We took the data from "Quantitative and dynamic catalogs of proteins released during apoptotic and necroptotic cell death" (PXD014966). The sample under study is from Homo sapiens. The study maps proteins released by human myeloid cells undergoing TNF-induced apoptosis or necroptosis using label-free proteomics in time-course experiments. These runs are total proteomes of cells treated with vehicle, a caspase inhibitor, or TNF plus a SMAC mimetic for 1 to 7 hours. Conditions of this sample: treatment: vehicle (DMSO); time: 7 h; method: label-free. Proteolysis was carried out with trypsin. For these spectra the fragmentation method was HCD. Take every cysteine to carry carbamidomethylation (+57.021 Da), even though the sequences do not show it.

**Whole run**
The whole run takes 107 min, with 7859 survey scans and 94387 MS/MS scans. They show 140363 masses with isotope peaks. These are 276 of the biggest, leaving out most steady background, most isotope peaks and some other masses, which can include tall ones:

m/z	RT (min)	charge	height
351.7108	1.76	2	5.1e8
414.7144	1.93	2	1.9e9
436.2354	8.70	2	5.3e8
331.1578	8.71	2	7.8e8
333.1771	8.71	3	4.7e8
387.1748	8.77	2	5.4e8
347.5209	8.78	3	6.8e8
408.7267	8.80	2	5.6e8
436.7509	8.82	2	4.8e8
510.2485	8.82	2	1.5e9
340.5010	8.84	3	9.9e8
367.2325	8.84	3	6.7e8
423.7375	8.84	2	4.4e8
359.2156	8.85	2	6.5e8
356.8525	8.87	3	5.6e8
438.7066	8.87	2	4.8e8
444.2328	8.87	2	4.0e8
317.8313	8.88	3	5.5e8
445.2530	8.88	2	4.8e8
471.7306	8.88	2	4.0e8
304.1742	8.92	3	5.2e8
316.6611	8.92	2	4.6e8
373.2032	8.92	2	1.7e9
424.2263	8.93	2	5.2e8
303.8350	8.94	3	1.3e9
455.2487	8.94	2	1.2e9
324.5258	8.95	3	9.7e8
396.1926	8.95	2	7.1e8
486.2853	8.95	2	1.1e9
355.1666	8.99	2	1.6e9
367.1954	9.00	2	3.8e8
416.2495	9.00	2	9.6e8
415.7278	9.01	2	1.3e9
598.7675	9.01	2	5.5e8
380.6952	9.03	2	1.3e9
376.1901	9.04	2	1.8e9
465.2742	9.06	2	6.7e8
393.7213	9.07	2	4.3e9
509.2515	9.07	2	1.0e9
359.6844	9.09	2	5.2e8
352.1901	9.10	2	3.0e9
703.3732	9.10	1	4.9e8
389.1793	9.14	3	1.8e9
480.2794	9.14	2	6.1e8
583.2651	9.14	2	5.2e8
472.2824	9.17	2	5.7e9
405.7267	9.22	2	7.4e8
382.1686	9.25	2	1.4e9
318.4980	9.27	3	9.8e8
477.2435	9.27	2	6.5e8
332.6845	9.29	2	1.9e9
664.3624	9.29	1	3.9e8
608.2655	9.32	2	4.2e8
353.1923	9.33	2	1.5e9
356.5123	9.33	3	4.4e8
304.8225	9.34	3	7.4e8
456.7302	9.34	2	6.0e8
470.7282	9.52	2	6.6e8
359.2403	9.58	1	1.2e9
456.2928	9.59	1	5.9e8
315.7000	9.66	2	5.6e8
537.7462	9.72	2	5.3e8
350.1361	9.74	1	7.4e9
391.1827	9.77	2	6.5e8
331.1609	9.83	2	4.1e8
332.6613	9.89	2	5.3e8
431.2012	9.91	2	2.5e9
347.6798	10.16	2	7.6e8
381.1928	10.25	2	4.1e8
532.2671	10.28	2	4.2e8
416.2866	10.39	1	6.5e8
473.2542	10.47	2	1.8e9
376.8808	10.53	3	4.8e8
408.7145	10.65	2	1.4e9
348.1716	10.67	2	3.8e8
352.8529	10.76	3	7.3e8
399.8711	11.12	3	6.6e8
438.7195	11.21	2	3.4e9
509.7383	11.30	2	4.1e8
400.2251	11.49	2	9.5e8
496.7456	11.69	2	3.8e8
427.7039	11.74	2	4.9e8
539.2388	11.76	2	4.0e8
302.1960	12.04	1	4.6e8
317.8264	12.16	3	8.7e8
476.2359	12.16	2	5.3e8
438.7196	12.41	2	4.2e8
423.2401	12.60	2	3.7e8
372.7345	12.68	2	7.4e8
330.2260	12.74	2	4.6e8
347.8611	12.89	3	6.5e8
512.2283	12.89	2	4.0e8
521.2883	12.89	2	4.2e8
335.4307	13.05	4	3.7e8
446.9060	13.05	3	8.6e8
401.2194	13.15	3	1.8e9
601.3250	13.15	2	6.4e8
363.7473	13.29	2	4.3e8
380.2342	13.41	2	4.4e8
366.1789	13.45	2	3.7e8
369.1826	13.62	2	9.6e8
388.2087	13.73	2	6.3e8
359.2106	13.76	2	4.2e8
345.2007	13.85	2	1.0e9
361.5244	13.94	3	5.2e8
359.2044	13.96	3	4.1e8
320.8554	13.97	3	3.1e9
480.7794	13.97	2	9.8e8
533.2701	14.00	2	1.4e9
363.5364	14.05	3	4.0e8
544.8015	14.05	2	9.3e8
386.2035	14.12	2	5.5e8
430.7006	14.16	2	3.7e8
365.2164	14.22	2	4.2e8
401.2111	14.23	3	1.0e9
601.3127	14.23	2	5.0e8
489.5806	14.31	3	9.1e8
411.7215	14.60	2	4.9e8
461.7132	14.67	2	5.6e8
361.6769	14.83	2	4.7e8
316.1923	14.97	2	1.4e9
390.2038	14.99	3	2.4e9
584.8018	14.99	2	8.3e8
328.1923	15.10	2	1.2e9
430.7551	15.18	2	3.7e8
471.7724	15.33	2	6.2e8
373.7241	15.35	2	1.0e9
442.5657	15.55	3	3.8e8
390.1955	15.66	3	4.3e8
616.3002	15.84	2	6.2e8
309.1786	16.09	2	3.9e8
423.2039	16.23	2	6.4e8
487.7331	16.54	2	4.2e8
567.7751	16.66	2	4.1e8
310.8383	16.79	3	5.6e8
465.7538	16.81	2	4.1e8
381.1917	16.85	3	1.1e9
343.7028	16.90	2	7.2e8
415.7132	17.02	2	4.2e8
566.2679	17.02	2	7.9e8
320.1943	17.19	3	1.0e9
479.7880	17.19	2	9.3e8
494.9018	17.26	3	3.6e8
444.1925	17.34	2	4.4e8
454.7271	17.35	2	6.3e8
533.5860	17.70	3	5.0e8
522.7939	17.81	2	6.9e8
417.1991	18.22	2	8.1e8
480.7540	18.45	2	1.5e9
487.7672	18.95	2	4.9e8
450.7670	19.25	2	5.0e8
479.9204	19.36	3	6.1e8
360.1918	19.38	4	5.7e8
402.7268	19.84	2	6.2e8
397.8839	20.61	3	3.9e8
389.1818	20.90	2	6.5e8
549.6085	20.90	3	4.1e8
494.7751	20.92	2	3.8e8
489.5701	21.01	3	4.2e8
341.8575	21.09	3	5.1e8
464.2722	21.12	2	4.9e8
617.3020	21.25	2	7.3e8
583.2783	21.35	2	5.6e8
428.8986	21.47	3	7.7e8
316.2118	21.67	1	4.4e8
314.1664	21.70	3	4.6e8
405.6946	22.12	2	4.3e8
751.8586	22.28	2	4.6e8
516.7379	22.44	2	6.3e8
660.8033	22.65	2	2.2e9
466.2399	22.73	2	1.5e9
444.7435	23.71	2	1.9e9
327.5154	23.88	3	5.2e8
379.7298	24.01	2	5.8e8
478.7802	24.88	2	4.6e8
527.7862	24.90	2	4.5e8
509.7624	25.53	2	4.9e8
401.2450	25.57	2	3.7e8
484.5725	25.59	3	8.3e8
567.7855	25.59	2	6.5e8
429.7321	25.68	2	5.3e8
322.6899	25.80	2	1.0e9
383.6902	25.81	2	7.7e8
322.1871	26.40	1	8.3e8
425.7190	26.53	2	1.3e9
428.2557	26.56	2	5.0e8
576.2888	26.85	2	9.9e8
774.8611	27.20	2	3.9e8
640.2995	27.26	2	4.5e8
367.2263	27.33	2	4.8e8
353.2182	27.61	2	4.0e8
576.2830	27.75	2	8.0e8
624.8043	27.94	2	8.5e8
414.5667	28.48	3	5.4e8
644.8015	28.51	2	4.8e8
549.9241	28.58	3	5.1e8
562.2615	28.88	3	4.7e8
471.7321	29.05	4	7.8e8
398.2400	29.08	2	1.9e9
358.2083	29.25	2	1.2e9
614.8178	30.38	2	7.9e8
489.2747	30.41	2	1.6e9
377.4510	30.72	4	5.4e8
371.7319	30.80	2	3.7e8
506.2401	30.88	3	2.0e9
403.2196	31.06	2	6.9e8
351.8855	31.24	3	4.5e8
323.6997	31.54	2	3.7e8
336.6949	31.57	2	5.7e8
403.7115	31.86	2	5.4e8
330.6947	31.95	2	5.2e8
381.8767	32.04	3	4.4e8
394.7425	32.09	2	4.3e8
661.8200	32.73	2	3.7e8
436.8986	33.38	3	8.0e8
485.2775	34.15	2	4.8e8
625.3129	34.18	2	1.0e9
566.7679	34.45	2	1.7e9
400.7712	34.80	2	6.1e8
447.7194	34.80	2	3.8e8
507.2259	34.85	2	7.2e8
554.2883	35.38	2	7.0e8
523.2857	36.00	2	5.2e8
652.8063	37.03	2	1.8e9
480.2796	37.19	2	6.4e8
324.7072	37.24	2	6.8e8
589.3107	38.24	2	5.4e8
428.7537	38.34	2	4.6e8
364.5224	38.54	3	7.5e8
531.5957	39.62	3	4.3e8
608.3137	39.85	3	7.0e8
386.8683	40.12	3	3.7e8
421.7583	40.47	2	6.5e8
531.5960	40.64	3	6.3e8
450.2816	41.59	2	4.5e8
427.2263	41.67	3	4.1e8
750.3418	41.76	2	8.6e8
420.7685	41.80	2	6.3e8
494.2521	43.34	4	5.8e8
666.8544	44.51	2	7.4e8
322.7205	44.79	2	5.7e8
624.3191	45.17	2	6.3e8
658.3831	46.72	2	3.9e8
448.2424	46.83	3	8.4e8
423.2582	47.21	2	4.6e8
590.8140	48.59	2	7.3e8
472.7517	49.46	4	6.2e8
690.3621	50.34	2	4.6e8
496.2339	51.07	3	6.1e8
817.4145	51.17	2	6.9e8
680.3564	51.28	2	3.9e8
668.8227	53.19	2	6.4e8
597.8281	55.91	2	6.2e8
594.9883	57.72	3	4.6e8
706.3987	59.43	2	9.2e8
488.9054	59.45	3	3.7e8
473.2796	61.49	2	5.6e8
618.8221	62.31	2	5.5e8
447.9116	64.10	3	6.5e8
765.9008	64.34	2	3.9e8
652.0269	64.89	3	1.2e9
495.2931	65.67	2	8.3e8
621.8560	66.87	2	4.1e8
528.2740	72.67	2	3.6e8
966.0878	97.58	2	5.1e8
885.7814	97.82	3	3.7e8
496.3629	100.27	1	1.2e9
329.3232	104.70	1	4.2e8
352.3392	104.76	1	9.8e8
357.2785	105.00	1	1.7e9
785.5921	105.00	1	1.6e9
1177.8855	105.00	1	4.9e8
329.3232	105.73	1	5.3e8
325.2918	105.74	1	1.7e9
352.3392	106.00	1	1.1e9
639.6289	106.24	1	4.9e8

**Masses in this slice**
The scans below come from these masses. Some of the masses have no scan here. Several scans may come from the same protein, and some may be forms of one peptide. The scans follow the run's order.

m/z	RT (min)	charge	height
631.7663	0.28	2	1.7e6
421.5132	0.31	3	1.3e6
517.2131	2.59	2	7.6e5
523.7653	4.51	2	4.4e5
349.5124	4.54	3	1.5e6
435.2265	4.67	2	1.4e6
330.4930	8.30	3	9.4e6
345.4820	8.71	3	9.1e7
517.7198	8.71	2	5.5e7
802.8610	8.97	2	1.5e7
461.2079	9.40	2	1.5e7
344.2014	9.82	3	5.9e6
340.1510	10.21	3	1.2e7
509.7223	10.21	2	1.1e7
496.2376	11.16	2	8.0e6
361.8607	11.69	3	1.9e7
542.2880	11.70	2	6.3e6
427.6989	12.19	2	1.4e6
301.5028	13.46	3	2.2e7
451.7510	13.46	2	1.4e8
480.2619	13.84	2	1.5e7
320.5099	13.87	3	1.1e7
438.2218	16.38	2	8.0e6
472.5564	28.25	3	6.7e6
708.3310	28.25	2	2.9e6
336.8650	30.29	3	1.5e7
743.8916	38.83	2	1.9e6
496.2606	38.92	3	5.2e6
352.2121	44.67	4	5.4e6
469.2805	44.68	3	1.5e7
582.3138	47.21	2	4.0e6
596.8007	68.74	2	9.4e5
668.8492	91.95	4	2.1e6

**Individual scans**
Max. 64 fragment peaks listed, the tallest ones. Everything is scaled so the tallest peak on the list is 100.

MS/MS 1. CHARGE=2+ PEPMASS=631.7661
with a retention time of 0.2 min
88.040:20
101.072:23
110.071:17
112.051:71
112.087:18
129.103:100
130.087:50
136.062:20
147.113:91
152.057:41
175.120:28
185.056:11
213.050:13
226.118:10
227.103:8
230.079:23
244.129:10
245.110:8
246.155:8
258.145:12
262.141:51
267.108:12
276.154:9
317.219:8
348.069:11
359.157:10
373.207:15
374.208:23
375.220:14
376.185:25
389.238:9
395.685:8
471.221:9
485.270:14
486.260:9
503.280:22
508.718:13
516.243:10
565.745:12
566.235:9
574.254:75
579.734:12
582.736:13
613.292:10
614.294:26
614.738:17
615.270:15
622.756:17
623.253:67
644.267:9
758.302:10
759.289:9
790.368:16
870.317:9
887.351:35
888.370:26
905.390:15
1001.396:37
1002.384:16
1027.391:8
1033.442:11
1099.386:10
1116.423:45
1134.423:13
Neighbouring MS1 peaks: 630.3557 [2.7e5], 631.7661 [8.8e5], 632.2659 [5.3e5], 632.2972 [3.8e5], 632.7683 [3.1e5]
Assigned peaks:
  147.113 y1
  262.141 y2
  376.185 y3
  790.368 y6
  395.685 y6 2+
  905.390 y7
  1033.442 y8
  574.254 y9 2+
  230.079 b2
  758.302 b6
  887.351 b7
  1001.396 b8
  1116.423 b9
  129.103 y1-H2O
  130.087 y1-NH3
  244.129 y2-H2O
  245.110 y2-NH3
  359.157 y3-NH3
  888.370 y7-NH3
  508.718 y8-NH3 2+
  565.745 y9-NH3 2+
  213.050 b2-NH3
  870.317 b7-NH3
  1099.386 b9-NH3
  88.040 a1
  622.756 p-H2O 2+
  623.253 p-NH3 2+
  101.072 imm. Q
  112.087 imm. R-NH3
Peptide: DNQDREENDK
Certainty: 0.99

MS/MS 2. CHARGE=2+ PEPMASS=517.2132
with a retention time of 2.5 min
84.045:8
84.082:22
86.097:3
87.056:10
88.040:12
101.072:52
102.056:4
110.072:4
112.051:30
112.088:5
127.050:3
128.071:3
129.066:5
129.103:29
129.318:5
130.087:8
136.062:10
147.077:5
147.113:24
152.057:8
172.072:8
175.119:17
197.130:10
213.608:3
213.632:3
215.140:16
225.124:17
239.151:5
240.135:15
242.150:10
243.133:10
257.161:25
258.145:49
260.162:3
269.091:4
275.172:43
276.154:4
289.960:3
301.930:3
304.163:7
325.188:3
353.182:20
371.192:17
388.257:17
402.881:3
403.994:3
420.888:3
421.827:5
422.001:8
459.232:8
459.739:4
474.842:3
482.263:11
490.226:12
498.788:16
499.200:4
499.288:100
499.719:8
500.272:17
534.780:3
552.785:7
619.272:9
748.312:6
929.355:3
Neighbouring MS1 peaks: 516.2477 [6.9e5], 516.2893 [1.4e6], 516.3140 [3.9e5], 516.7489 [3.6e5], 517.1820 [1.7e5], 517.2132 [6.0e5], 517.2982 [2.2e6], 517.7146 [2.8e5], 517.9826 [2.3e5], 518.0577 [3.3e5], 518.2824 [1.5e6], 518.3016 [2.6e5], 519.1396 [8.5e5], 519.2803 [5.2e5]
Assigned peaks:
  175.119 y1
  304.163 y2
  490.226 y4
  619.272 y5
  748.312 y6
  172.072 b2
  269.091 b3-NH3
  87.056 a1
  84.045 imm. E-H2O
  102.056 imm. E
  112.088 imm. R-NH3
Peptide: NGNEEGEER
Certainty: 0.90

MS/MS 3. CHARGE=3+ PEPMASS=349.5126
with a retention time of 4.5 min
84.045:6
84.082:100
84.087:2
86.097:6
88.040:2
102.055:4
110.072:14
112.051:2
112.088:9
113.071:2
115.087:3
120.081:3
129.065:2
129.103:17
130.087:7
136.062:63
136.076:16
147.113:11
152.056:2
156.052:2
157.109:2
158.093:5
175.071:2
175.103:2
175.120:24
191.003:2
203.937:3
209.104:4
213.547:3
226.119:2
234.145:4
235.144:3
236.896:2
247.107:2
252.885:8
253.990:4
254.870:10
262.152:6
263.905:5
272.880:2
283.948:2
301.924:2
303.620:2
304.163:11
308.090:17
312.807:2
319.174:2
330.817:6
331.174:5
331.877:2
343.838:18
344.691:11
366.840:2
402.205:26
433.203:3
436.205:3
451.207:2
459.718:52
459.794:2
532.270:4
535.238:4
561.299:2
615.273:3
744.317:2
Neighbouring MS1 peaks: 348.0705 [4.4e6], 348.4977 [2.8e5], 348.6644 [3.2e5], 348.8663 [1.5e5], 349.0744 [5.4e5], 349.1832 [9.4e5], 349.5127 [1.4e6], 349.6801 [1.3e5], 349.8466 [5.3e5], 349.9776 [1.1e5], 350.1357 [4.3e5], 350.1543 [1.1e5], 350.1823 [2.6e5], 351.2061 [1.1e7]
Assigned peaks:
  175.120 y1
  304.163 y2
  433.203 y3
  532.270 y4
  344.691 y5 2+
  402.205 y6 2+
  459.718 y7 2+
  157.109 y1-H2O
  158.093 y1-NH3
  451.207 y7-NH3 2+
  226.119 b2-H2O
  343.838 p-NH3 3+
  84.045 imm. E-H2O
  84.082 imm. K-NH3
  88.040 imm. D
  102.055 imm. E
  112.088 imm. R-NH3
Peptide: KDDRVEER
Certainty: 0.99

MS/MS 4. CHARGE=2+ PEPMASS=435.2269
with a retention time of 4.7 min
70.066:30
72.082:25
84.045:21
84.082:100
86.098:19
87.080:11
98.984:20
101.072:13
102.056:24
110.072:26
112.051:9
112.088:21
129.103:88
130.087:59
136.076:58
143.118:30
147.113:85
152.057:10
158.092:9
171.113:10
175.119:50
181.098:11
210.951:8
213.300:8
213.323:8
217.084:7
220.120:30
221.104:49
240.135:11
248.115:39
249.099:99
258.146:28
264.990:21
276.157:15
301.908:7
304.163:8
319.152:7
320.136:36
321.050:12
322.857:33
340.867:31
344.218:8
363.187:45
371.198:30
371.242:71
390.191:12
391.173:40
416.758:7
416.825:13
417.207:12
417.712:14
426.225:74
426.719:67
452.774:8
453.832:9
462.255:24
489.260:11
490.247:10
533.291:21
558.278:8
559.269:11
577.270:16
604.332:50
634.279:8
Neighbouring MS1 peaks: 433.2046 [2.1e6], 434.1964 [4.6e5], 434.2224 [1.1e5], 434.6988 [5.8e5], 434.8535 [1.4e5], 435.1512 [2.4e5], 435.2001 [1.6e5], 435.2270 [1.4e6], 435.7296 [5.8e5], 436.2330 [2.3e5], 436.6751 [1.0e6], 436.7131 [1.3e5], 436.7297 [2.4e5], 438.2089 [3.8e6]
Assigned peaks:
  147.113 y1
  276.157 y2
  363.187 y3
  462.255 y4
  533.291 y5
  604.332 y6
  371.198 y7 2+
  129.103 y1-H2O
  130.087 y1-NH3
  258.146 y2-H2O
  248.115 b2-H2O
  249.099 b2-NH3
  319.152 b3-H2O
  320.136 b3-NH3
  390.191 b4-H2O
  391.173 b4-NH3
  489.260 b5-H2O
  490.247 b5-NH3
  577.270 b6-NH3
  101.072 a1
  426.225 p-H2O 2+
  426.719 p-NH3 2+
  143.118 AV-CO internal
  171.113 AV internal
  217.084 SE internal
  72.082 imm. V
  84.045 imm. E-H2O
  84.082 imm. K-NH3
  102.056 imm. E
  110.072 imm. H
Peptide: QHAAVSEK
Certainty: 0.99

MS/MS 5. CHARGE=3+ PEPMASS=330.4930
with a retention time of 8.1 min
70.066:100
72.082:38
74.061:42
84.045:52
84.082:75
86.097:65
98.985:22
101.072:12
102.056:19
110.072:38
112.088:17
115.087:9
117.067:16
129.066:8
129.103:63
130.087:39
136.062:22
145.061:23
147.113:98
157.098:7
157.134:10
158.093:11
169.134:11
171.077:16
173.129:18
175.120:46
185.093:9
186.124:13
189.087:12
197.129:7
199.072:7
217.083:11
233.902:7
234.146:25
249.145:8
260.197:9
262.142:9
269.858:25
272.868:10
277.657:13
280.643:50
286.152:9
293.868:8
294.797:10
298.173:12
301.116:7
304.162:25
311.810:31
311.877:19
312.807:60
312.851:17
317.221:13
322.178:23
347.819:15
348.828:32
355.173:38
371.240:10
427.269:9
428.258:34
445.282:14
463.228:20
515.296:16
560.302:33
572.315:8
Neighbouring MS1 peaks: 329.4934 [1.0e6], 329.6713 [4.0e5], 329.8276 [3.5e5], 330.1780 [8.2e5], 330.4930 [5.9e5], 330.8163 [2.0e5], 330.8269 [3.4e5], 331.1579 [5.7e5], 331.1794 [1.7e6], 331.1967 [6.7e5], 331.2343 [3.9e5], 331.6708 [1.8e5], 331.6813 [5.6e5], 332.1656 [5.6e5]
Assigned peaks:
  175.120 y1
  304.162 y2
  217.083 b2
  158.093 y1-NH3
  286.152 y2-H2O
  199.072 b2-H2O
  355.173 b3-H2O
  102.056 a1
  189.087 a2
  70.066 imm. P
  84.045 imm. E-H2O
  112.088 imm. R-NH3
Peptide: ESRPSEER
Certainty: 0.90

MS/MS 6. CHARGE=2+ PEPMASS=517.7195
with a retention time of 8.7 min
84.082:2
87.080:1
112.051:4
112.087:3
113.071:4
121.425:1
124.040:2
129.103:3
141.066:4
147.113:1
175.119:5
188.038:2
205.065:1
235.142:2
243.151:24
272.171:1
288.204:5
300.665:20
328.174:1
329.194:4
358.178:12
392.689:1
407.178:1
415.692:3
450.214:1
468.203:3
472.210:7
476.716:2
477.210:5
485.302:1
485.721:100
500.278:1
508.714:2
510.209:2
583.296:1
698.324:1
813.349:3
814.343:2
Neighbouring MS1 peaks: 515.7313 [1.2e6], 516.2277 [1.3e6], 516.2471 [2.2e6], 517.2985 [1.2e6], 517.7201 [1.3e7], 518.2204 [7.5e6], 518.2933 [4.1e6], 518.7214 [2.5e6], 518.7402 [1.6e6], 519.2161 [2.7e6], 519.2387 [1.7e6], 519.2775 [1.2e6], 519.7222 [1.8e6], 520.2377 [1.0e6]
Assigned peaks:
  175.119 y1
  272.171 y2
  329.194 y3
  243.151 y4 2+
  300.665 y5 2+
  358.178 y6 2+
  415.692 y7 2+
  205.065 b2
  583.296 y5-NH3
  698.324 y6-NH3
  813.349 y7-NH3
  407.178 y7-NH3 2+
  141.066 b2-CH4SO
  485.721 p-CH4SO 2+
  508.714 p-H2O 2+
  112.087 imm. R-NH3
Peptide: GM[Oxidation]DDDRGPR
Certainty: 0.99

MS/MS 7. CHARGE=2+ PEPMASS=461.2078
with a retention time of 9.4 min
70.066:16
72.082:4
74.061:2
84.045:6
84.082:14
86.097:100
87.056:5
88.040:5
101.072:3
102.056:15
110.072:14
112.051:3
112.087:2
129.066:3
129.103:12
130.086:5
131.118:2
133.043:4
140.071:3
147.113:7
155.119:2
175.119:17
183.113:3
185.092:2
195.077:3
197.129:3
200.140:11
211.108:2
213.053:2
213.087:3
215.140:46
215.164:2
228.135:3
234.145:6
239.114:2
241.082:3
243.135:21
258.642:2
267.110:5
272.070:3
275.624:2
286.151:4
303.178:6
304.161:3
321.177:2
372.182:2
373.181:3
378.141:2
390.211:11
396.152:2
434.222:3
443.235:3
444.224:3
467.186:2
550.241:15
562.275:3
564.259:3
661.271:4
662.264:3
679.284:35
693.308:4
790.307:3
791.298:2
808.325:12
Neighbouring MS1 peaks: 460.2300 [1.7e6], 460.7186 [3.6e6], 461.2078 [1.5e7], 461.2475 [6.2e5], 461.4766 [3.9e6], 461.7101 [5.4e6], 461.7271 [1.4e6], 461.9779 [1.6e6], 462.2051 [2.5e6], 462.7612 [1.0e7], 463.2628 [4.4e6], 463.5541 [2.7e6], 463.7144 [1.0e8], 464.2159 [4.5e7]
Assigned peaks:
  175.119 y1
  303.178 y2
  390.211 y3
  550.241 y4
  275.624 y4 2+
  679.284 y5
  808.325 y6
  243.135 b2
  286.151 y2-NH3
  373.181 y3-NH3
  267.110 y4-NH3 2+
  661.271 y5-H2O
  662.264 y5-NH3
  791.298 y6-NH3
  396.152 y6-NH3 2+
  215.140 a2
  84.045 imm. E-H2O
  86.097 imm. L/I
  101.072 imm. Q
  102.056 imm. E
  112.087 imm. R-NH3
  133.043 imm. C(cam)
Peptide: LEECSQR
Certainty: 0.99

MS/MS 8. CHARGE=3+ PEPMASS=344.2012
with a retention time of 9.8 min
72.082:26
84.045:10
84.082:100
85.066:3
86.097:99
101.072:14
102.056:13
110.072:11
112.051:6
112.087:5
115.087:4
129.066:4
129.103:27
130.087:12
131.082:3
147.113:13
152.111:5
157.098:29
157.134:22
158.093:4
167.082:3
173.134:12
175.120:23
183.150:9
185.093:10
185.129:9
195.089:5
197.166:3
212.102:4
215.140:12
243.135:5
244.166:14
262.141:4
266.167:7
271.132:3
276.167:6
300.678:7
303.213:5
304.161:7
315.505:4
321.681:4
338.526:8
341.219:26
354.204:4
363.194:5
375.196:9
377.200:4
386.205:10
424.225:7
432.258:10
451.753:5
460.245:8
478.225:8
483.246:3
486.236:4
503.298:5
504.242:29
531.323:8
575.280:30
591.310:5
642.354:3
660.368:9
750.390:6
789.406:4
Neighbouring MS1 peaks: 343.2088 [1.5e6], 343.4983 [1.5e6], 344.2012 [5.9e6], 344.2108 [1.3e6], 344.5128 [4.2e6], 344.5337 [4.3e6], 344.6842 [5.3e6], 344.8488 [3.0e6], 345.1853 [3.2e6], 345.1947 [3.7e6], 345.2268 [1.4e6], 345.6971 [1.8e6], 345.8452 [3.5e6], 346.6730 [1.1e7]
Assigned peaks:
  147.113 y1
  303.213 y2
  152.111 y2 2+
  432.258 y3
  531.323 y4
  266.167 y4 2+
  660.368 y5
  789.406 y6
  451.753 y7 2+
  129.103 y1-H2O
  130.087 y1-NH3
  642.354 y5-H2O
  321.681 y5-H2O 2+
  386.205 y6-H2O 2+
  354.204 b3-NH3
  483.246 b4-NH3
  338.526 p-NH3 3+
  72.082 imm. V
  84.045 imm. E-H2O
  84.082 imm. K-NH3
  86.097 imm. L/I
  102.056 imm. E
  112.087 imm. R-NH3
Peptide: KLEEVERK
Certainty: 0.99

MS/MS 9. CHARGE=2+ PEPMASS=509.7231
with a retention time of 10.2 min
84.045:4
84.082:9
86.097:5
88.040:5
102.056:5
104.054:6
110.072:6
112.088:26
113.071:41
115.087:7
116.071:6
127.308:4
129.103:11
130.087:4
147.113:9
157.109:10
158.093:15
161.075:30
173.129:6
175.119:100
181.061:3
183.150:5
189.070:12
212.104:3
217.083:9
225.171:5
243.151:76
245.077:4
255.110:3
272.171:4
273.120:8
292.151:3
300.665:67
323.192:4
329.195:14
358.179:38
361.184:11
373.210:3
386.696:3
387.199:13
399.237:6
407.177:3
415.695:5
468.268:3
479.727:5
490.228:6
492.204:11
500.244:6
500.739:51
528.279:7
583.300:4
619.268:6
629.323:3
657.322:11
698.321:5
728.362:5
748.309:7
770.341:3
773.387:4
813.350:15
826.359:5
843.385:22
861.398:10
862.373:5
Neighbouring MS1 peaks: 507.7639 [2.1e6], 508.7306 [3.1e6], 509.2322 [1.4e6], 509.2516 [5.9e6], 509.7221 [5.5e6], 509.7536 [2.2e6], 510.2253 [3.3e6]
Compared with scan 6, the neutral mass is about 15.99 Da lighter. Shared peaks include that scan's y1, y2, y3, y4 2+, y5 2+, y6 2+ and y7 2+. Shifted by that mass: scan 6's b2 to 189.070.
Assigned peaks:
  175.119 y1
  272.171 y2
  329.195 y3
  243.151 y4 2+
  300.665 y5 2+
  358.179 y6 2+
  415.695 y7 2+
  189.070 b2
  157.109 y1-H2O
  158.093 y1-NH3
  468.268 y4-NH3
  583.300 y5-NH3
  292.151 y5-NH3 2+
  698.321 y6-NH3
  813.350 y7-NH3
  407.177 y7-NH3 2+
  161.075 a2
  88.040 imm. D
  104.054 imm. M
  112.088 imm. R-NH3
Peptide: GMDDDRGPR
Certainty: 0.99
Probable co-eluting peptide: RLEEEADR, charge 2, m/z 509.25; its peaks: y3 361.184, b3 399.237, y4 490.228, b4 528.279, y5 619.268, b5 657.322, b6 728.362, y6 748.309, b7 843.385, y7 861.398

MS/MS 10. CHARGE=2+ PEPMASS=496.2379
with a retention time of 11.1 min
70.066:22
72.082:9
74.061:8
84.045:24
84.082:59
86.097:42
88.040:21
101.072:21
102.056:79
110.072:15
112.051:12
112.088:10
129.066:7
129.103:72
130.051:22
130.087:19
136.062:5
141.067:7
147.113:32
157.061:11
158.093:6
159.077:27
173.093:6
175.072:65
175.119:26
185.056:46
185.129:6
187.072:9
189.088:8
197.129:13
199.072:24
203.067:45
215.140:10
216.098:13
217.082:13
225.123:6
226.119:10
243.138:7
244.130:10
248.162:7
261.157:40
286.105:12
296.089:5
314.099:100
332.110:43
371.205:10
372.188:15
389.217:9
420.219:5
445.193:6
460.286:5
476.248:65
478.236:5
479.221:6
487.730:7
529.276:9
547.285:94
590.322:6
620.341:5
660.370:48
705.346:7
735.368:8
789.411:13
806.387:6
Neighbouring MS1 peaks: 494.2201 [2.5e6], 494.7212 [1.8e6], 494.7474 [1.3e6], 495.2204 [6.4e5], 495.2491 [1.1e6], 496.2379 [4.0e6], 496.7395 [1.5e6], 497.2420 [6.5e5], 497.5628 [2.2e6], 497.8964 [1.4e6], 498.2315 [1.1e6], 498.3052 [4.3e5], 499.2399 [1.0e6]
Assigned peaks:
  147.113 y1
  261.157 y2
  389.217 y3
  476.248 y4
  547.285 y5
  660.370 y6
  789.411 y7
  203.067 b2
  332.110 b3
  445.193 b4
  129.103 y1-H2O
  130.087 y1-NH3
  244.130 y2-NH3
  371.205 y3-H2O
  372.188 y3-NH3
  529.276 y5-H2O
  185.056 b2-H2O
  314.099 b3-H2O
  88.040 a1
  175.072 a2
  487.730 p-NH3 2+
  141.067 AS-H2O internal
  159.077 AS internal
  185.129 LA internal
  189.088 SE-CO internal
  199.072 SE-H2O internal
  216.098 SQ internal
  217.082 SE internal
  84.045 imm. E-H2O
  84.082 imm. K-NH3
  86.097 imm. L/I
  101.072 imm. Q
  102.056 imm. E
Peptide: DSELASQNK
Certainty: 0.99

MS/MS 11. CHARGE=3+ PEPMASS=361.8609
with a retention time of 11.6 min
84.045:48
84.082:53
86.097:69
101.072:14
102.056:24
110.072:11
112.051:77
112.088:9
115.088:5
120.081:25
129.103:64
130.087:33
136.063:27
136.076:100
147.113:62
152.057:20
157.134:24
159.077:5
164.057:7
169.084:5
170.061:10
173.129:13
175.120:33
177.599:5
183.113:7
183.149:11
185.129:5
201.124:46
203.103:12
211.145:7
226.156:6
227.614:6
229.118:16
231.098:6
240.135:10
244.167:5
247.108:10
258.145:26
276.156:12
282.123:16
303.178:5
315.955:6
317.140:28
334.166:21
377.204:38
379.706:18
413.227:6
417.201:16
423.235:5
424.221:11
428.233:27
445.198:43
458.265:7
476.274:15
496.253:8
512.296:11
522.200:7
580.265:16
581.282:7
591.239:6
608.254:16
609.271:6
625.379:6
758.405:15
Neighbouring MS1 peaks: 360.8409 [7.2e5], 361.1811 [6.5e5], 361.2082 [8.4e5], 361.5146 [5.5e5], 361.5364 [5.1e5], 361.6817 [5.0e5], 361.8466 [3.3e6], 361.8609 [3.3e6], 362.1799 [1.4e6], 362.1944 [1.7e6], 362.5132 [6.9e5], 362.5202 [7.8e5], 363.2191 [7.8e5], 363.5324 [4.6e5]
Assigned peaks:
  147.113 y1
  758.405 y6
  379.706 y6 2+
  428.233 y7 2+
  229.118 b2
  129.103 y1-H2O
  130.087 y1-NH3
  258.145 y2-NH3
  201.124 a2
  84.045 imm. E-H2O
  84.082 imm. K-NH3
  101.072 imm. Q
  102.056 imm. E
Peptide: VEPPKEEQK
Certainty: 0.90

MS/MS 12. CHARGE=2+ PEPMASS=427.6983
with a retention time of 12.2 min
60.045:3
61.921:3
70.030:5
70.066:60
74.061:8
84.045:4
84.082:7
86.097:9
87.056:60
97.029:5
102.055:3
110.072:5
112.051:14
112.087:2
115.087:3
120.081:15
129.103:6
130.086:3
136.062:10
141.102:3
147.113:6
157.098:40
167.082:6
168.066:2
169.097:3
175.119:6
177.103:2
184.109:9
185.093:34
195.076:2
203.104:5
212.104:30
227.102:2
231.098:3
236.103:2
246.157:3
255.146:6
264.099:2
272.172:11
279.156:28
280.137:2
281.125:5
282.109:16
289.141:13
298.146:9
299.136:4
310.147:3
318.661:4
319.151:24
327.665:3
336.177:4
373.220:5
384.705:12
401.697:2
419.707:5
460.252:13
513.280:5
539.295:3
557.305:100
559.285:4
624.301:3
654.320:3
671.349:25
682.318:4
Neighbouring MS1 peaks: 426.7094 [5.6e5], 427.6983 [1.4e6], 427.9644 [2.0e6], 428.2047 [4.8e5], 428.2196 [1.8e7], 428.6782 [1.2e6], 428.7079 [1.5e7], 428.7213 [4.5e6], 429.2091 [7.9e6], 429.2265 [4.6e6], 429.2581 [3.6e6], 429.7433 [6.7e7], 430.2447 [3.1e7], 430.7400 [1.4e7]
Assigned peaks:
  147.113 y1
  624.301 y5
  231.098 b2
  129.103 y1-H2O
  130.086 y1-NH3
  74.061 a1
  203.104 a2
  60.045 imm. S
  84.045 imm. E-H2O
  84.082 imm. K-NH3
  87.056 imm. N
  102.055 imm. E
  120.081 imm. F
Peptide: TEENSFK
Certainty: 0.70
Next best: other, 0.30
Probable co-eluting peptide: SPNPSTPR, charge 2, m/z 428.22; its peaks: y1 175.119, b2 185.093, y2 272.172, b3 299.136, y3 373.220, y4 460.252, y5 557.305, y6 671.349

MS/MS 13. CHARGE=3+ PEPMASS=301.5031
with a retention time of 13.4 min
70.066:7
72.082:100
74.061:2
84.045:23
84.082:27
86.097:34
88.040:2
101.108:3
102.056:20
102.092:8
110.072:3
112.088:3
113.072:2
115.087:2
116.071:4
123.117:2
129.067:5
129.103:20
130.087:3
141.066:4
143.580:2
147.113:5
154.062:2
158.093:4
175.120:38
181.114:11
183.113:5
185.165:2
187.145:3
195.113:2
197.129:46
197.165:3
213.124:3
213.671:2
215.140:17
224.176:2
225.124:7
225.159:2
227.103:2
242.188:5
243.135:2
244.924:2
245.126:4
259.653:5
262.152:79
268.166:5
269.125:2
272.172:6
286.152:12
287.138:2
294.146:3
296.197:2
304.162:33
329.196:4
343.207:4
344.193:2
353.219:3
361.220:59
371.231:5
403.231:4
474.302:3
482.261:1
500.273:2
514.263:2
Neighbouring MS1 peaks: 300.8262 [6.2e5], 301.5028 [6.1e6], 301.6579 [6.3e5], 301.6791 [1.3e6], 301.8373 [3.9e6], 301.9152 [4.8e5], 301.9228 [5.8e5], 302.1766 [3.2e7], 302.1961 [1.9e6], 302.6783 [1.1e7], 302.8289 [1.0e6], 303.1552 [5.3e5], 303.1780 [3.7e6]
Against scan 8, the neutral mass is about 128.09 Da lighter. Moved by the same mass: that scan's y2 to 175.120 (y1 here), y3 to 304.162 (y2 here), y4 to 403.231 (y3 here).
Assigned peaks:
  175.120 y1
  304.162 y2
  403.231 y3
  242.188 b2
  371.231 b3
  500.273 b4
  158.093 y1-NH3
  286.152 y2-H2O
  287.138 y2-NH3
  143.580 y2-H2O 2+
  514.263 y4-H2O
  224.176 b2-H2O
  225.159 b2-NH3
  353.219 b3-H2O
  482.261 b4-H2O
  101.108 a1
  72.082 imm. V
  84.045 imm. E-H2O
  84.082 imm. K-NH3
  86.097 imm. L/I
  102.056 imm. E
  112.088 imm. R-NH3
Peptide: KLEEVER
Certainty: 0.99

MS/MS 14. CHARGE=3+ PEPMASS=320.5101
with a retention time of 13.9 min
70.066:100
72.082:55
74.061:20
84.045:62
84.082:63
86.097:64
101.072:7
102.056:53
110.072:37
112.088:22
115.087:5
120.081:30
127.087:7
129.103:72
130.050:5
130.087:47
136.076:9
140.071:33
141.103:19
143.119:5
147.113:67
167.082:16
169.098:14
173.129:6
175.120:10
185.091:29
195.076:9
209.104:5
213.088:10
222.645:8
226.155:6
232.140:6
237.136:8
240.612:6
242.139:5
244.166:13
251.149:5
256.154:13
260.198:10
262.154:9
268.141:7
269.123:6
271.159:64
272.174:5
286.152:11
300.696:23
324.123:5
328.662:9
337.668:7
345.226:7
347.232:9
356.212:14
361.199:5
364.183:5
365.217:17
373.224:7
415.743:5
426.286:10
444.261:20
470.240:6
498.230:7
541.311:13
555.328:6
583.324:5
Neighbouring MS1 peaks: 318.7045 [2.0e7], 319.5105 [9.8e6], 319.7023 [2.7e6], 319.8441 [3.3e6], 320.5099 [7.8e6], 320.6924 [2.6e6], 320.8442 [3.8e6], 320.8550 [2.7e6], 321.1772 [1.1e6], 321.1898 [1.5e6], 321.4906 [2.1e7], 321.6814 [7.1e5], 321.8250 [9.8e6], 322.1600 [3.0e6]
Assigned peaks:
  147.113 y1
  74.061 y1 2+
  260.198 y2
  347.232 y3
  222.645 y4 2+
  300.696 y5 2+
  365.217 y6 2+
  415.743 y7 2+
  129.103 y1-H2O
  130.087 y1-NH3
  356.212 y6-H2O 2+
  213.088 b2-H2O
  498.230 b4-H2O
  102.056 a1
  470.240 ERPS internal
  70.066 imm. P
  84.045 imm. E-H2O
  84.082 imm. K-NH3
  86.097 imm. L/I
  112.088 imm. R-NH3
Peptide: ETERPSIK
Certainty: 0.99

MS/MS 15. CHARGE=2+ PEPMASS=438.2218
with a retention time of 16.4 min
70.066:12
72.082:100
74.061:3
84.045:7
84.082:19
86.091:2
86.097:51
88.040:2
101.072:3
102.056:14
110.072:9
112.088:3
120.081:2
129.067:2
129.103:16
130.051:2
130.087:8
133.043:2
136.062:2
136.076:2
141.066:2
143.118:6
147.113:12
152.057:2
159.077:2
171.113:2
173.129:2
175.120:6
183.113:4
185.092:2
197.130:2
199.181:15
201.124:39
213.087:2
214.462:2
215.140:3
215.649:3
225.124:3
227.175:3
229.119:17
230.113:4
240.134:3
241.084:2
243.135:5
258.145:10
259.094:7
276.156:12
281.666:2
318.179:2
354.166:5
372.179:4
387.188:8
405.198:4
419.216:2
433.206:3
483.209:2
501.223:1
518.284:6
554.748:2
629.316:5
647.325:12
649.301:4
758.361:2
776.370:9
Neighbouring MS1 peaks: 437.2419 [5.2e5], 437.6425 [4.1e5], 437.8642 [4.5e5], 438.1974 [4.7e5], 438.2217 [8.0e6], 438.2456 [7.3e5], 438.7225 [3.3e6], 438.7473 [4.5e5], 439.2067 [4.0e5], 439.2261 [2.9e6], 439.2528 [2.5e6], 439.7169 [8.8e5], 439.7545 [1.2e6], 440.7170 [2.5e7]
Assigned peaks:
  147.113 y1
  276.156 y2
  405.198 y3
  518.284 y4
  647.325 y5
  776.370 y6
  229.119 b2
  129.103 y1-H2O
  130.087 y1-NH3
  258.145 y2-H2O
  387.188 y3-H2O
  629.316 y5-H2O
  758.361 y6-H2O
  201.124 a2
  215.140 EL-CO internal
  225.124 EL-H2O internal
  241.084 EE-H2O internal
  243.135 EL internal
  259.094 EE internal
  354.166 EEL-H2O internal
  372.179 EEL internal
  501.223 EELE internal
  72.082 imm. V
  84.045 imm. E-H2O
  84.082 imm. K-NH3
  86.097 imm. L/I
  102.056 imm. E
Peptide: VEELEEK
Certainty: 0.99

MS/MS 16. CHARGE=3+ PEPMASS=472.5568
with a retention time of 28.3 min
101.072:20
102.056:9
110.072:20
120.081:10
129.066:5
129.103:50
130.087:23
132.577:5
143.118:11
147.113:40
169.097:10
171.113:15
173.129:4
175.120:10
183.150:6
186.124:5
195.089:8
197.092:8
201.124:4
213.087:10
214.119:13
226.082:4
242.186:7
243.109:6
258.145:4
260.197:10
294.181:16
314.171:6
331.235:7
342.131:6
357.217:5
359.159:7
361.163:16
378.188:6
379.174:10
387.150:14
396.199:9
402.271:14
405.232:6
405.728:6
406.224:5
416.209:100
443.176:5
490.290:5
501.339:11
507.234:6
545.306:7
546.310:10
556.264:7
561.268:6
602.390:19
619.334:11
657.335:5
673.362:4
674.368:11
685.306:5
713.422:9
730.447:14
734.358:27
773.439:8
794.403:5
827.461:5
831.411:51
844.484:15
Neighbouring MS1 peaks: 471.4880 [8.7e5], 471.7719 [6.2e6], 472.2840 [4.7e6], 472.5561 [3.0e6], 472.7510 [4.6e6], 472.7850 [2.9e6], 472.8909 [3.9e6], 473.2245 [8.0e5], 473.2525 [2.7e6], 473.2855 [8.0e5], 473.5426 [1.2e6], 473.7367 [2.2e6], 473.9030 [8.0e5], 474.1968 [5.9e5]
Assigned peaks:
  147.113 y1
  294.181 y2
  794.403 y7
  195.089 b2
  379.174 b4
  507.234 b5
  129.103 y1-H2O
  130.087 y1-NH3
  361.163 b4-H2O
  101.072 imm. Q
  110.072 imm. H
  120.081 imm. F
Peptide: HGPSQDGDNTIFK
Certainty: 0.99
Probable co-eluting peptide: VNQTVAALK, charge 2, m/z 472.28; its peaks: b2 214.119, y2 260.197, y3 331.235, y4 402.271, y5 501.339, y6 602.390, y7 730.447

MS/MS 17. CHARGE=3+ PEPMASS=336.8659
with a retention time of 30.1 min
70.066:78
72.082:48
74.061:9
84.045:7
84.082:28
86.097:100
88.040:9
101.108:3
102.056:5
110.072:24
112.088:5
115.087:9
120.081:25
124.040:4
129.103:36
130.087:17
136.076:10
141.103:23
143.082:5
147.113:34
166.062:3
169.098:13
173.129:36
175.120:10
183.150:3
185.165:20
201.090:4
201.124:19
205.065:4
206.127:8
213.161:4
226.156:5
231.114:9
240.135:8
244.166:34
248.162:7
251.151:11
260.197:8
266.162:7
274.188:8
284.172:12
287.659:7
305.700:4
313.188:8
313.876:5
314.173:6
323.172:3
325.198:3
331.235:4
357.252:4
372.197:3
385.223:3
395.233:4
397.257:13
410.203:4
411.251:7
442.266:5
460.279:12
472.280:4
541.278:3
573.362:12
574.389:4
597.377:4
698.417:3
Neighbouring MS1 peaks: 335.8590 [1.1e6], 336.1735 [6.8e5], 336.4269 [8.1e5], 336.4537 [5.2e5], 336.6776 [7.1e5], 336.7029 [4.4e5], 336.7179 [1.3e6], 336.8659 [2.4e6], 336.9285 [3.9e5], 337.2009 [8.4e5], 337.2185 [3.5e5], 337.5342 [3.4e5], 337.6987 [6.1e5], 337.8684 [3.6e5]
Assigned peaks:
  147.113 y1
  74.061 y1 2+
  284.172 y2
  397.257 y3
  597.377 y5
  698.417 y6
  313.188 y9 3+
  169.098 b2
  240.135 b3
  129.103 y1-H2O
  130.087 y1-NH3
  266.162 y2-H2O
  141.103 a2
  115.087 AA-CO internal
  143.082 AA internal
  173.129 SI-CO internal
  201.124 SI internal
  251.151 LH internal
  70.066 imm. P
  84.082 imm. K-NH3
  86.097 imm. L/I
  101.108 imm. K
  110.072 imm. H
Peptide: APAATSILHK
Certainty: 0.99

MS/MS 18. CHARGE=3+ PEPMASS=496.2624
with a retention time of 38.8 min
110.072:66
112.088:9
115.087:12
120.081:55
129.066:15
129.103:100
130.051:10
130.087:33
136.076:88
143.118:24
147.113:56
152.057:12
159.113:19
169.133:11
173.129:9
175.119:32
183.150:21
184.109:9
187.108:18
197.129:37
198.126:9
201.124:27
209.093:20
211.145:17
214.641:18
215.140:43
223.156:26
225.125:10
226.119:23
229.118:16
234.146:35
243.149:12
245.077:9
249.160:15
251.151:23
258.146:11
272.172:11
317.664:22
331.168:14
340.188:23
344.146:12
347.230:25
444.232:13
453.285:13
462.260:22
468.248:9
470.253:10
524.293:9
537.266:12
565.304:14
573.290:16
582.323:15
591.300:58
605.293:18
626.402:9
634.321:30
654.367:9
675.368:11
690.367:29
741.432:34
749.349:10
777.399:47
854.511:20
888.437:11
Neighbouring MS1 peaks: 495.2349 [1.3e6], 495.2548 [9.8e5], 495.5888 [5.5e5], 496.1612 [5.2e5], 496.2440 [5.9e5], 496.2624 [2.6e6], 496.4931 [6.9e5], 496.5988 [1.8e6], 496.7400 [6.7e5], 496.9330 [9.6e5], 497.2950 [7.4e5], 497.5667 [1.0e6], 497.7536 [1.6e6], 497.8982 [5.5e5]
Assigned peaks:
  147.113 y1
  234.146 y2
  347.230 y3
  462.260 y4
  591.300 y5
  690.367 y6
  777.399 y7
  243.149 b2
  453.285 b4
  582.323 b5
  129.103 y1-H2O
  130.087 y1-NH3
  573.290 y5-H2O
  888.437 y8-NH3
  444.232 y8-H2O 2+
  226.119 b2-NH3
  565.304 b5-NH3
  340.188 PLE internal
  344.146 VED internal
  468.248 PLEQ internal
Peptide: NKPLEQSVEDLSK
Certainty: 0.99

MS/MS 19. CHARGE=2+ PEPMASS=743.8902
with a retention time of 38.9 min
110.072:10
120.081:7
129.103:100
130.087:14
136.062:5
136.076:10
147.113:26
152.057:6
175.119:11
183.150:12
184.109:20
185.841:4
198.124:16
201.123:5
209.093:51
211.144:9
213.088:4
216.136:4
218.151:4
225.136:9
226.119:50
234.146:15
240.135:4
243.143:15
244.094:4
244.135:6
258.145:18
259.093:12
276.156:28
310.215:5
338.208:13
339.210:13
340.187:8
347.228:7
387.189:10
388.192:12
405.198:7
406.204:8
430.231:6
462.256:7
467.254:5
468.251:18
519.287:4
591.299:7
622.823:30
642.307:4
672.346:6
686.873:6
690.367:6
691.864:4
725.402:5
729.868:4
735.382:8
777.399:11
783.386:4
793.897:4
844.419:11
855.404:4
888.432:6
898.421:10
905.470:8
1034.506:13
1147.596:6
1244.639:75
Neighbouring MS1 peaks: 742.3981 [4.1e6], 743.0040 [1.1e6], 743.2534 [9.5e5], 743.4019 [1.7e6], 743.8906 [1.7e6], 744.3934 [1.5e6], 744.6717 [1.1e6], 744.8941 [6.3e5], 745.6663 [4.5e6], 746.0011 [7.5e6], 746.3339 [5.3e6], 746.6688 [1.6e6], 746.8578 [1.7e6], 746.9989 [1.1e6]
The same neutral mass as scan 18, at another charge and at about the same time. Shared peaks include that scan's b2, y1, y2, y3, y4, y5, y6 and y7.
Assigned peaks:
  147.113 y1
  234.146 y2
  347.228 y3
  462.256 y4
  591.299 y5
  690.367 y6
  777.399 y7
  1034.506 y9
  1147.596 y10
  1244.639 y11
  622.823 y11 2+
  686.873 y12 2+
  243.143 b2
  129.103 y1-H2O
  130.087 y1-NH3
  216.136 y2-H2O
  888.432 y8-NH3
  225.136 b2-H2O
  226.119 b2-NH3
  735.382 p-NH3 2+
  340.187 PLE internal
Peptide: NKPLEQSVEDLSK
Certainty: 0.99

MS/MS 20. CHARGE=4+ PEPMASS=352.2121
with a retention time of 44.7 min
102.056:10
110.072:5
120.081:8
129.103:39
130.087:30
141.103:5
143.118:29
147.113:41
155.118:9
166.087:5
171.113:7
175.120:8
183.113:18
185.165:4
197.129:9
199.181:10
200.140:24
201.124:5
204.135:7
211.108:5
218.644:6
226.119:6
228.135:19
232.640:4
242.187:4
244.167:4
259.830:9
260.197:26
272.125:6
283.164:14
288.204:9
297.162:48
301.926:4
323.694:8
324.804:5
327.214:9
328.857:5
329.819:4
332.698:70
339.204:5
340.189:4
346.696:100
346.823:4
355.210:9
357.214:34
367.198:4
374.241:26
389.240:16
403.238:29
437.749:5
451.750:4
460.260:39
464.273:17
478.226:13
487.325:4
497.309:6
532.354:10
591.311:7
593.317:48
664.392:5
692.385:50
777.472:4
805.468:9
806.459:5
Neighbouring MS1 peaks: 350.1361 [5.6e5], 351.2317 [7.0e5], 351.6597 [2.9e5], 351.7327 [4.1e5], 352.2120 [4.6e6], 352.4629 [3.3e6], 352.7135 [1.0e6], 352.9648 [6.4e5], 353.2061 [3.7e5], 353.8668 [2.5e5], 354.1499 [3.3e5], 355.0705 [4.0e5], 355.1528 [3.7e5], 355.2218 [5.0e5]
Assigned peaks:
  147.113 y1
  260.197 y2
  374.241 y3
  487.325 y4
  244.167 y4 2+
  171.113 b2
  327.214 b3
  464.273 b4
  232.640 b4 2+
  593.317 b5
  297.162 b5 2+
  692.385 b6
  346.696 b6 2+
  805.468 b7
  403.238 b7 2+
  460.260 b8 2+
  129.103 y1-H2O
  130.087 y1-NH3
  242.187 y2-H2O
  357.214 y3-NH3
  451.750 b8-NH3 2+
  143.118 a2
  664.392 a6
  777.472 a7
  200.140 IN-CO internal
  228.135 IN internal
  102.056 imm. E
  110.072 imm. H
Peptide: GIRHEVININLK
Certainty: 0.99

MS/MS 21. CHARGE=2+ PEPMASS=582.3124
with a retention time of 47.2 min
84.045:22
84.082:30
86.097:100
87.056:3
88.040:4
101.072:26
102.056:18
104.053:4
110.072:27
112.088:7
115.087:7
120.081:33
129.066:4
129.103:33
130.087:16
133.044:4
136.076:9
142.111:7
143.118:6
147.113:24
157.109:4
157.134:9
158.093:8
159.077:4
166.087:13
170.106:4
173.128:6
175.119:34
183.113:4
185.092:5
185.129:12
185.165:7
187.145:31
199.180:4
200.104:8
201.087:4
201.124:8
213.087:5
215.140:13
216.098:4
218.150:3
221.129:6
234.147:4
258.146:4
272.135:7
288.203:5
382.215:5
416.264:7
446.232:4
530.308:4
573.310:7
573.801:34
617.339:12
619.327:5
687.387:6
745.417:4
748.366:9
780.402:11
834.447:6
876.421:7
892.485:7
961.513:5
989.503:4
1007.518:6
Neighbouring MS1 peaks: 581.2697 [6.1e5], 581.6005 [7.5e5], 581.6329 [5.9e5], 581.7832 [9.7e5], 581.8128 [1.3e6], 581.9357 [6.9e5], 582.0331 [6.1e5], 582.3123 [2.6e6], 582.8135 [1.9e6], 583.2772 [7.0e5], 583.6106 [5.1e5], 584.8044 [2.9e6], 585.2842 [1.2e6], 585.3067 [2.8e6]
Assigned peaks:
  175.119 y1
  288.203 y2
  416.264 y3
  745.417 y6
  892.485 y7
  1007.518 y8
  272.135 b2
  619.327 b5
  748.366 b6
  876.421 b7
  989.503 b8
  157.109 y1-H2O
  158.093 y1-NH3
  961.513 a8
  573.310 p-H2O 2+
  573.801 p-NH3 2+
  84.045 imm. E-H2O
  86.097 imm. L/I
  88.040 imm. D
  101.072 imm. Q
  102.056 imm. E
  112.088 imm. R-NH3
  120.081 imm. F
Peptide: RDFSLEQLR
Certainty: 0.99

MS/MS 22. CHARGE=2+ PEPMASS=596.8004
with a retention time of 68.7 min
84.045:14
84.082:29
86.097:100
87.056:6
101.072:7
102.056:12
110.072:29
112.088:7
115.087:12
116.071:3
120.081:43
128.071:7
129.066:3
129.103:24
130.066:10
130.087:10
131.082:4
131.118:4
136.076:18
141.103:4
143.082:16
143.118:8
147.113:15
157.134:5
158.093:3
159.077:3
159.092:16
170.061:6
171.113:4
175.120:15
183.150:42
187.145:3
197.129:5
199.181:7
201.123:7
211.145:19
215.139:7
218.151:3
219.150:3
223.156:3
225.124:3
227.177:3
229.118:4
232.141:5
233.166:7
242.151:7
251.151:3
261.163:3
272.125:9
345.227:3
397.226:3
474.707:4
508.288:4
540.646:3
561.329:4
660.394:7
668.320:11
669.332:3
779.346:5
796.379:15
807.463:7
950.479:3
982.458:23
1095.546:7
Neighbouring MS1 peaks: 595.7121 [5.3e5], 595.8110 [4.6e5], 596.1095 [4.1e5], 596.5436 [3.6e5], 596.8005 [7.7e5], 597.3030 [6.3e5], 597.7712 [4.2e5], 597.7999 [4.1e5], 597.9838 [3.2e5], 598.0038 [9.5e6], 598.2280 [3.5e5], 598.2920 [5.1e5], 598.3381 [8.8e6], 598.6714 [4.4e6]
Assigned peaks:
  175.120 y1
  232.141 y2
  345.227 y3
  508.288 y4
  668.320 y5
  796.379 y6
  982.458 y7
  1095.546 y8
  211.145 b2
  397.226 b3
  158.093 y1-NH3
  779.346 y6-NH3
  183.150 a2
  143.118 LG-CO internal
  171.113 LG internal
  84.045 imm. Q-NH3
  86.097 imm. L/I
  101.072 imm. Q
  112.088 imm. R-NH3
  136.076 imm. Y
  159.092 imm. W
Peptide: PLWQCYLGR
Certainty: 0.99

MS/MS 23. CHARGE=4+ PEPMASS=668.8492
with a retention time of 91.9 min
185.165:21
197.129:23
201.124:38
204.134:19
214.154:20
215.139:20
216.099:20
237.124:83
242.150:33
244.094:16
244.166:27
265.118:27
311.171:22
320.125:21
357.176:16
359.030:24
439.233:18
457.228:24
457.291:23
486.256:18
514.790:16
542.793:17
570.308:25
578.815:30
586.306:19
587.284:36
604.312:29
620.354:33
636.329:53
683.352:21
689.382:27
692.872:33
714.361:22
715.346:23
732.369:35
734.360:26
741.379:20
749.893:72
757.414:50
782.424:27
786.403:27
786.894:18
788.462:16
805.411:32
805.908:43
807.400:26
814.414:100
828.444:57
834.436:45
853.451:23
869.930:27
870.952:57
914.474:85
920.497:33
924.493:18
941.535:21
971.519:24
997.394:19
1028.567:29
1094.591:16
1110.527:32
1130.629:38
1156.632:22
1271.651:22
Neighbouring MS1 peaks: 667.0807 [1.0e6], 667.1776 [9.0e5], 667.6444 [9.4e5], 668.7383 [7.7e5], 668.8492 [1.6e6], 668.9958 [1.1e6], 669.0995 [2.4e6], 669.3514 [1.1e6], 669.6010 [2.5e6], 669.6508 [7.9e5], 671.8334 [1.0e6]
Assigned peaks:
  244.166 y2
  457.291 y4
  620.354 y5
  757.414 y6
  828.444 y7
  941.535 y8
  1028.567 y9
  514.790 y9 2+
  1156.632 y10
  578.815 y10 2+
  1271.651 y11
  636.329 y11 2+
  692.872 y12 2+
  749.893 y13 2+
  814.414 y14 2+
  870.952 y15 2+
  914.474 y16 2+
  242.150 b2
  604.312 b5
  732.369 b6
  570.308 y10-NH3 2+
  741.379 y13-NH3 2+
  805.411 y14-H2O 2+
  805.908 y14-NH3 2+
  439.233 b4-H2O
  586.306 b5-H2O
  587.284 b5-NH3
  714.361 b6-H2O
  715.346 b6-NH3
  214.154 a2
  197.129 IT-H2O internal
  201.124 LS internal
  215.139 IT internal
  216.099 TN internal
  244.094 EN internal
  357.176 IEN internal
Peptide: QITNFQLSIENLDQSLAHYGRPK
Certainty: 0.99

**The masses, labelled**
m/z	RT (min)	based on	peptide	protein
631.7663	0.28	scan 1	DNQDREENDK	EIF3A
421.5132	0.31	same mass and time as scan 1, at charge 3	DNQDREENDK	EIF3A
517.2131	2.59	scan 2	NGNEEGEER	NOMO1 (or a close relative)
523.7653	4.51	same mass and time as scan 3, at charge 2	KDDRVEER	EIF3A
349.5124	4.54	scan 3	KDDRVEER	EIF3A
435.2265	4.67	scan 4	QHAAVSEK	PDS5B
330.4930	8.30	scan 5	ESRPSEER	EIF3A
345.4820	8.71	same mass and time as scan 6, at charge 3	GM[Oxidation]DDDRGPR	EIF3A
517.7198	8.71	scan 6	GM[Oxidation]DDDRGPR	EIF3A
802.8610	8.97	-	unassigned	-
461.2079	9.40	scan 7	LEECSQR	VAV1
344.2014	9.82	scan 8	KLEEVERK	EIF3A
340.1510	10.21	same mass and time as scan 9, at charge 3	GMDDDRGPR	EIF3A
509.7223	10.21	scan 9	GMDDDRGPR	EIF3A
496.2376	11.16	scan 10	DSELASQNK	PDS5B
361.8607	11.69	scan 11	VEPPKEEQK	HSPA4
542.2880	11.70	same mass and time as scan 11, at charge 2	VEPPKEEQK	HSPA4
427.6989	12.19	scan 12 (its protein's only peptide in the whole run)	TEENSFK (uncertain)	NUF2, if the peptide is right (rests on one peptide)
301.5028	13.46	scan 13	KLEEVER	EIF3A (or a close relative)
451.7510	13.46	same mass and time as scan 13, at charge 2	KLEEVER	EIF3A (or a close relative)
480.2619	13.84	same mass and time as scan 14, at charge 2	ETERPSIK	ANLN
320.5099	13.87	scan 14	ETERPSIK	ANLN
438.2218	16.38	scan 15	VEELEEK	FMNL1
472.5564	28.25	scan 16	HGPSQDGDNTIFK	IRF5
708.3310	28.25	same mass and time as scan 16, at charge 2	HGPSQDGDNTIFK	IRF5
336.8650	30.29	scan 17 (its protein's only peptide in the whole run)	APAATSILHK	MRTFA (rests on one peptide)
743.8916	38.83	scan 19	NKPLEQSVEDLSK	FMNL1
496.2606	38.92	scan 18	NKPLEQSVEDLSK	FMNL1
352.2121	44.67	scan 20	GIRHEVININLK	GSTO1
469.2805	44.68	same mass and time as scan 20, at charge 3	GIRHEVININLK	GSTO1
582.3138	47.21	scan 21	RDFSLEQLR	PGRMC2
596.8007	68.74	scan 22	PLWQCYLGR	PDS5B
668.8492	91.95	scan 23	QITNFQLSIENLDQSLAHYGRPK	VAV1

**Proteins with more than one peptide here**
- Scans 1, 3, 5, 6, 8, 9 and 13: 6 peptides of Eukaryotic translation initiation factor 3 subunit A (EIF3A, Q14152). These scans cover residues 850-857, 961-969, 1194-1201, 1212-1221 and 1317-1324 of its 1382 residues. 1 of the peptides could also come from a close relative.
- Scans 4, 10 and 22: 3 peptides of Sister chromatid cohesion protein PDS5 homolog B (PDS5B, Q9NTI5). These scans cover residues 304-321 and 975-982 of its 1447 residues.
- Scans 7 and 23: 2 peptides of Proto-oncogene vav (VAV1, P15498). These scans cover residues 308-314 and 382-404 of its 845 residues.
- Scans 15, 18 and 19: 2 peptides of Formin-like protein 1 (FMNL1, O95466). These scans cover residues 178-190 and 480-486 of its 1100 residues.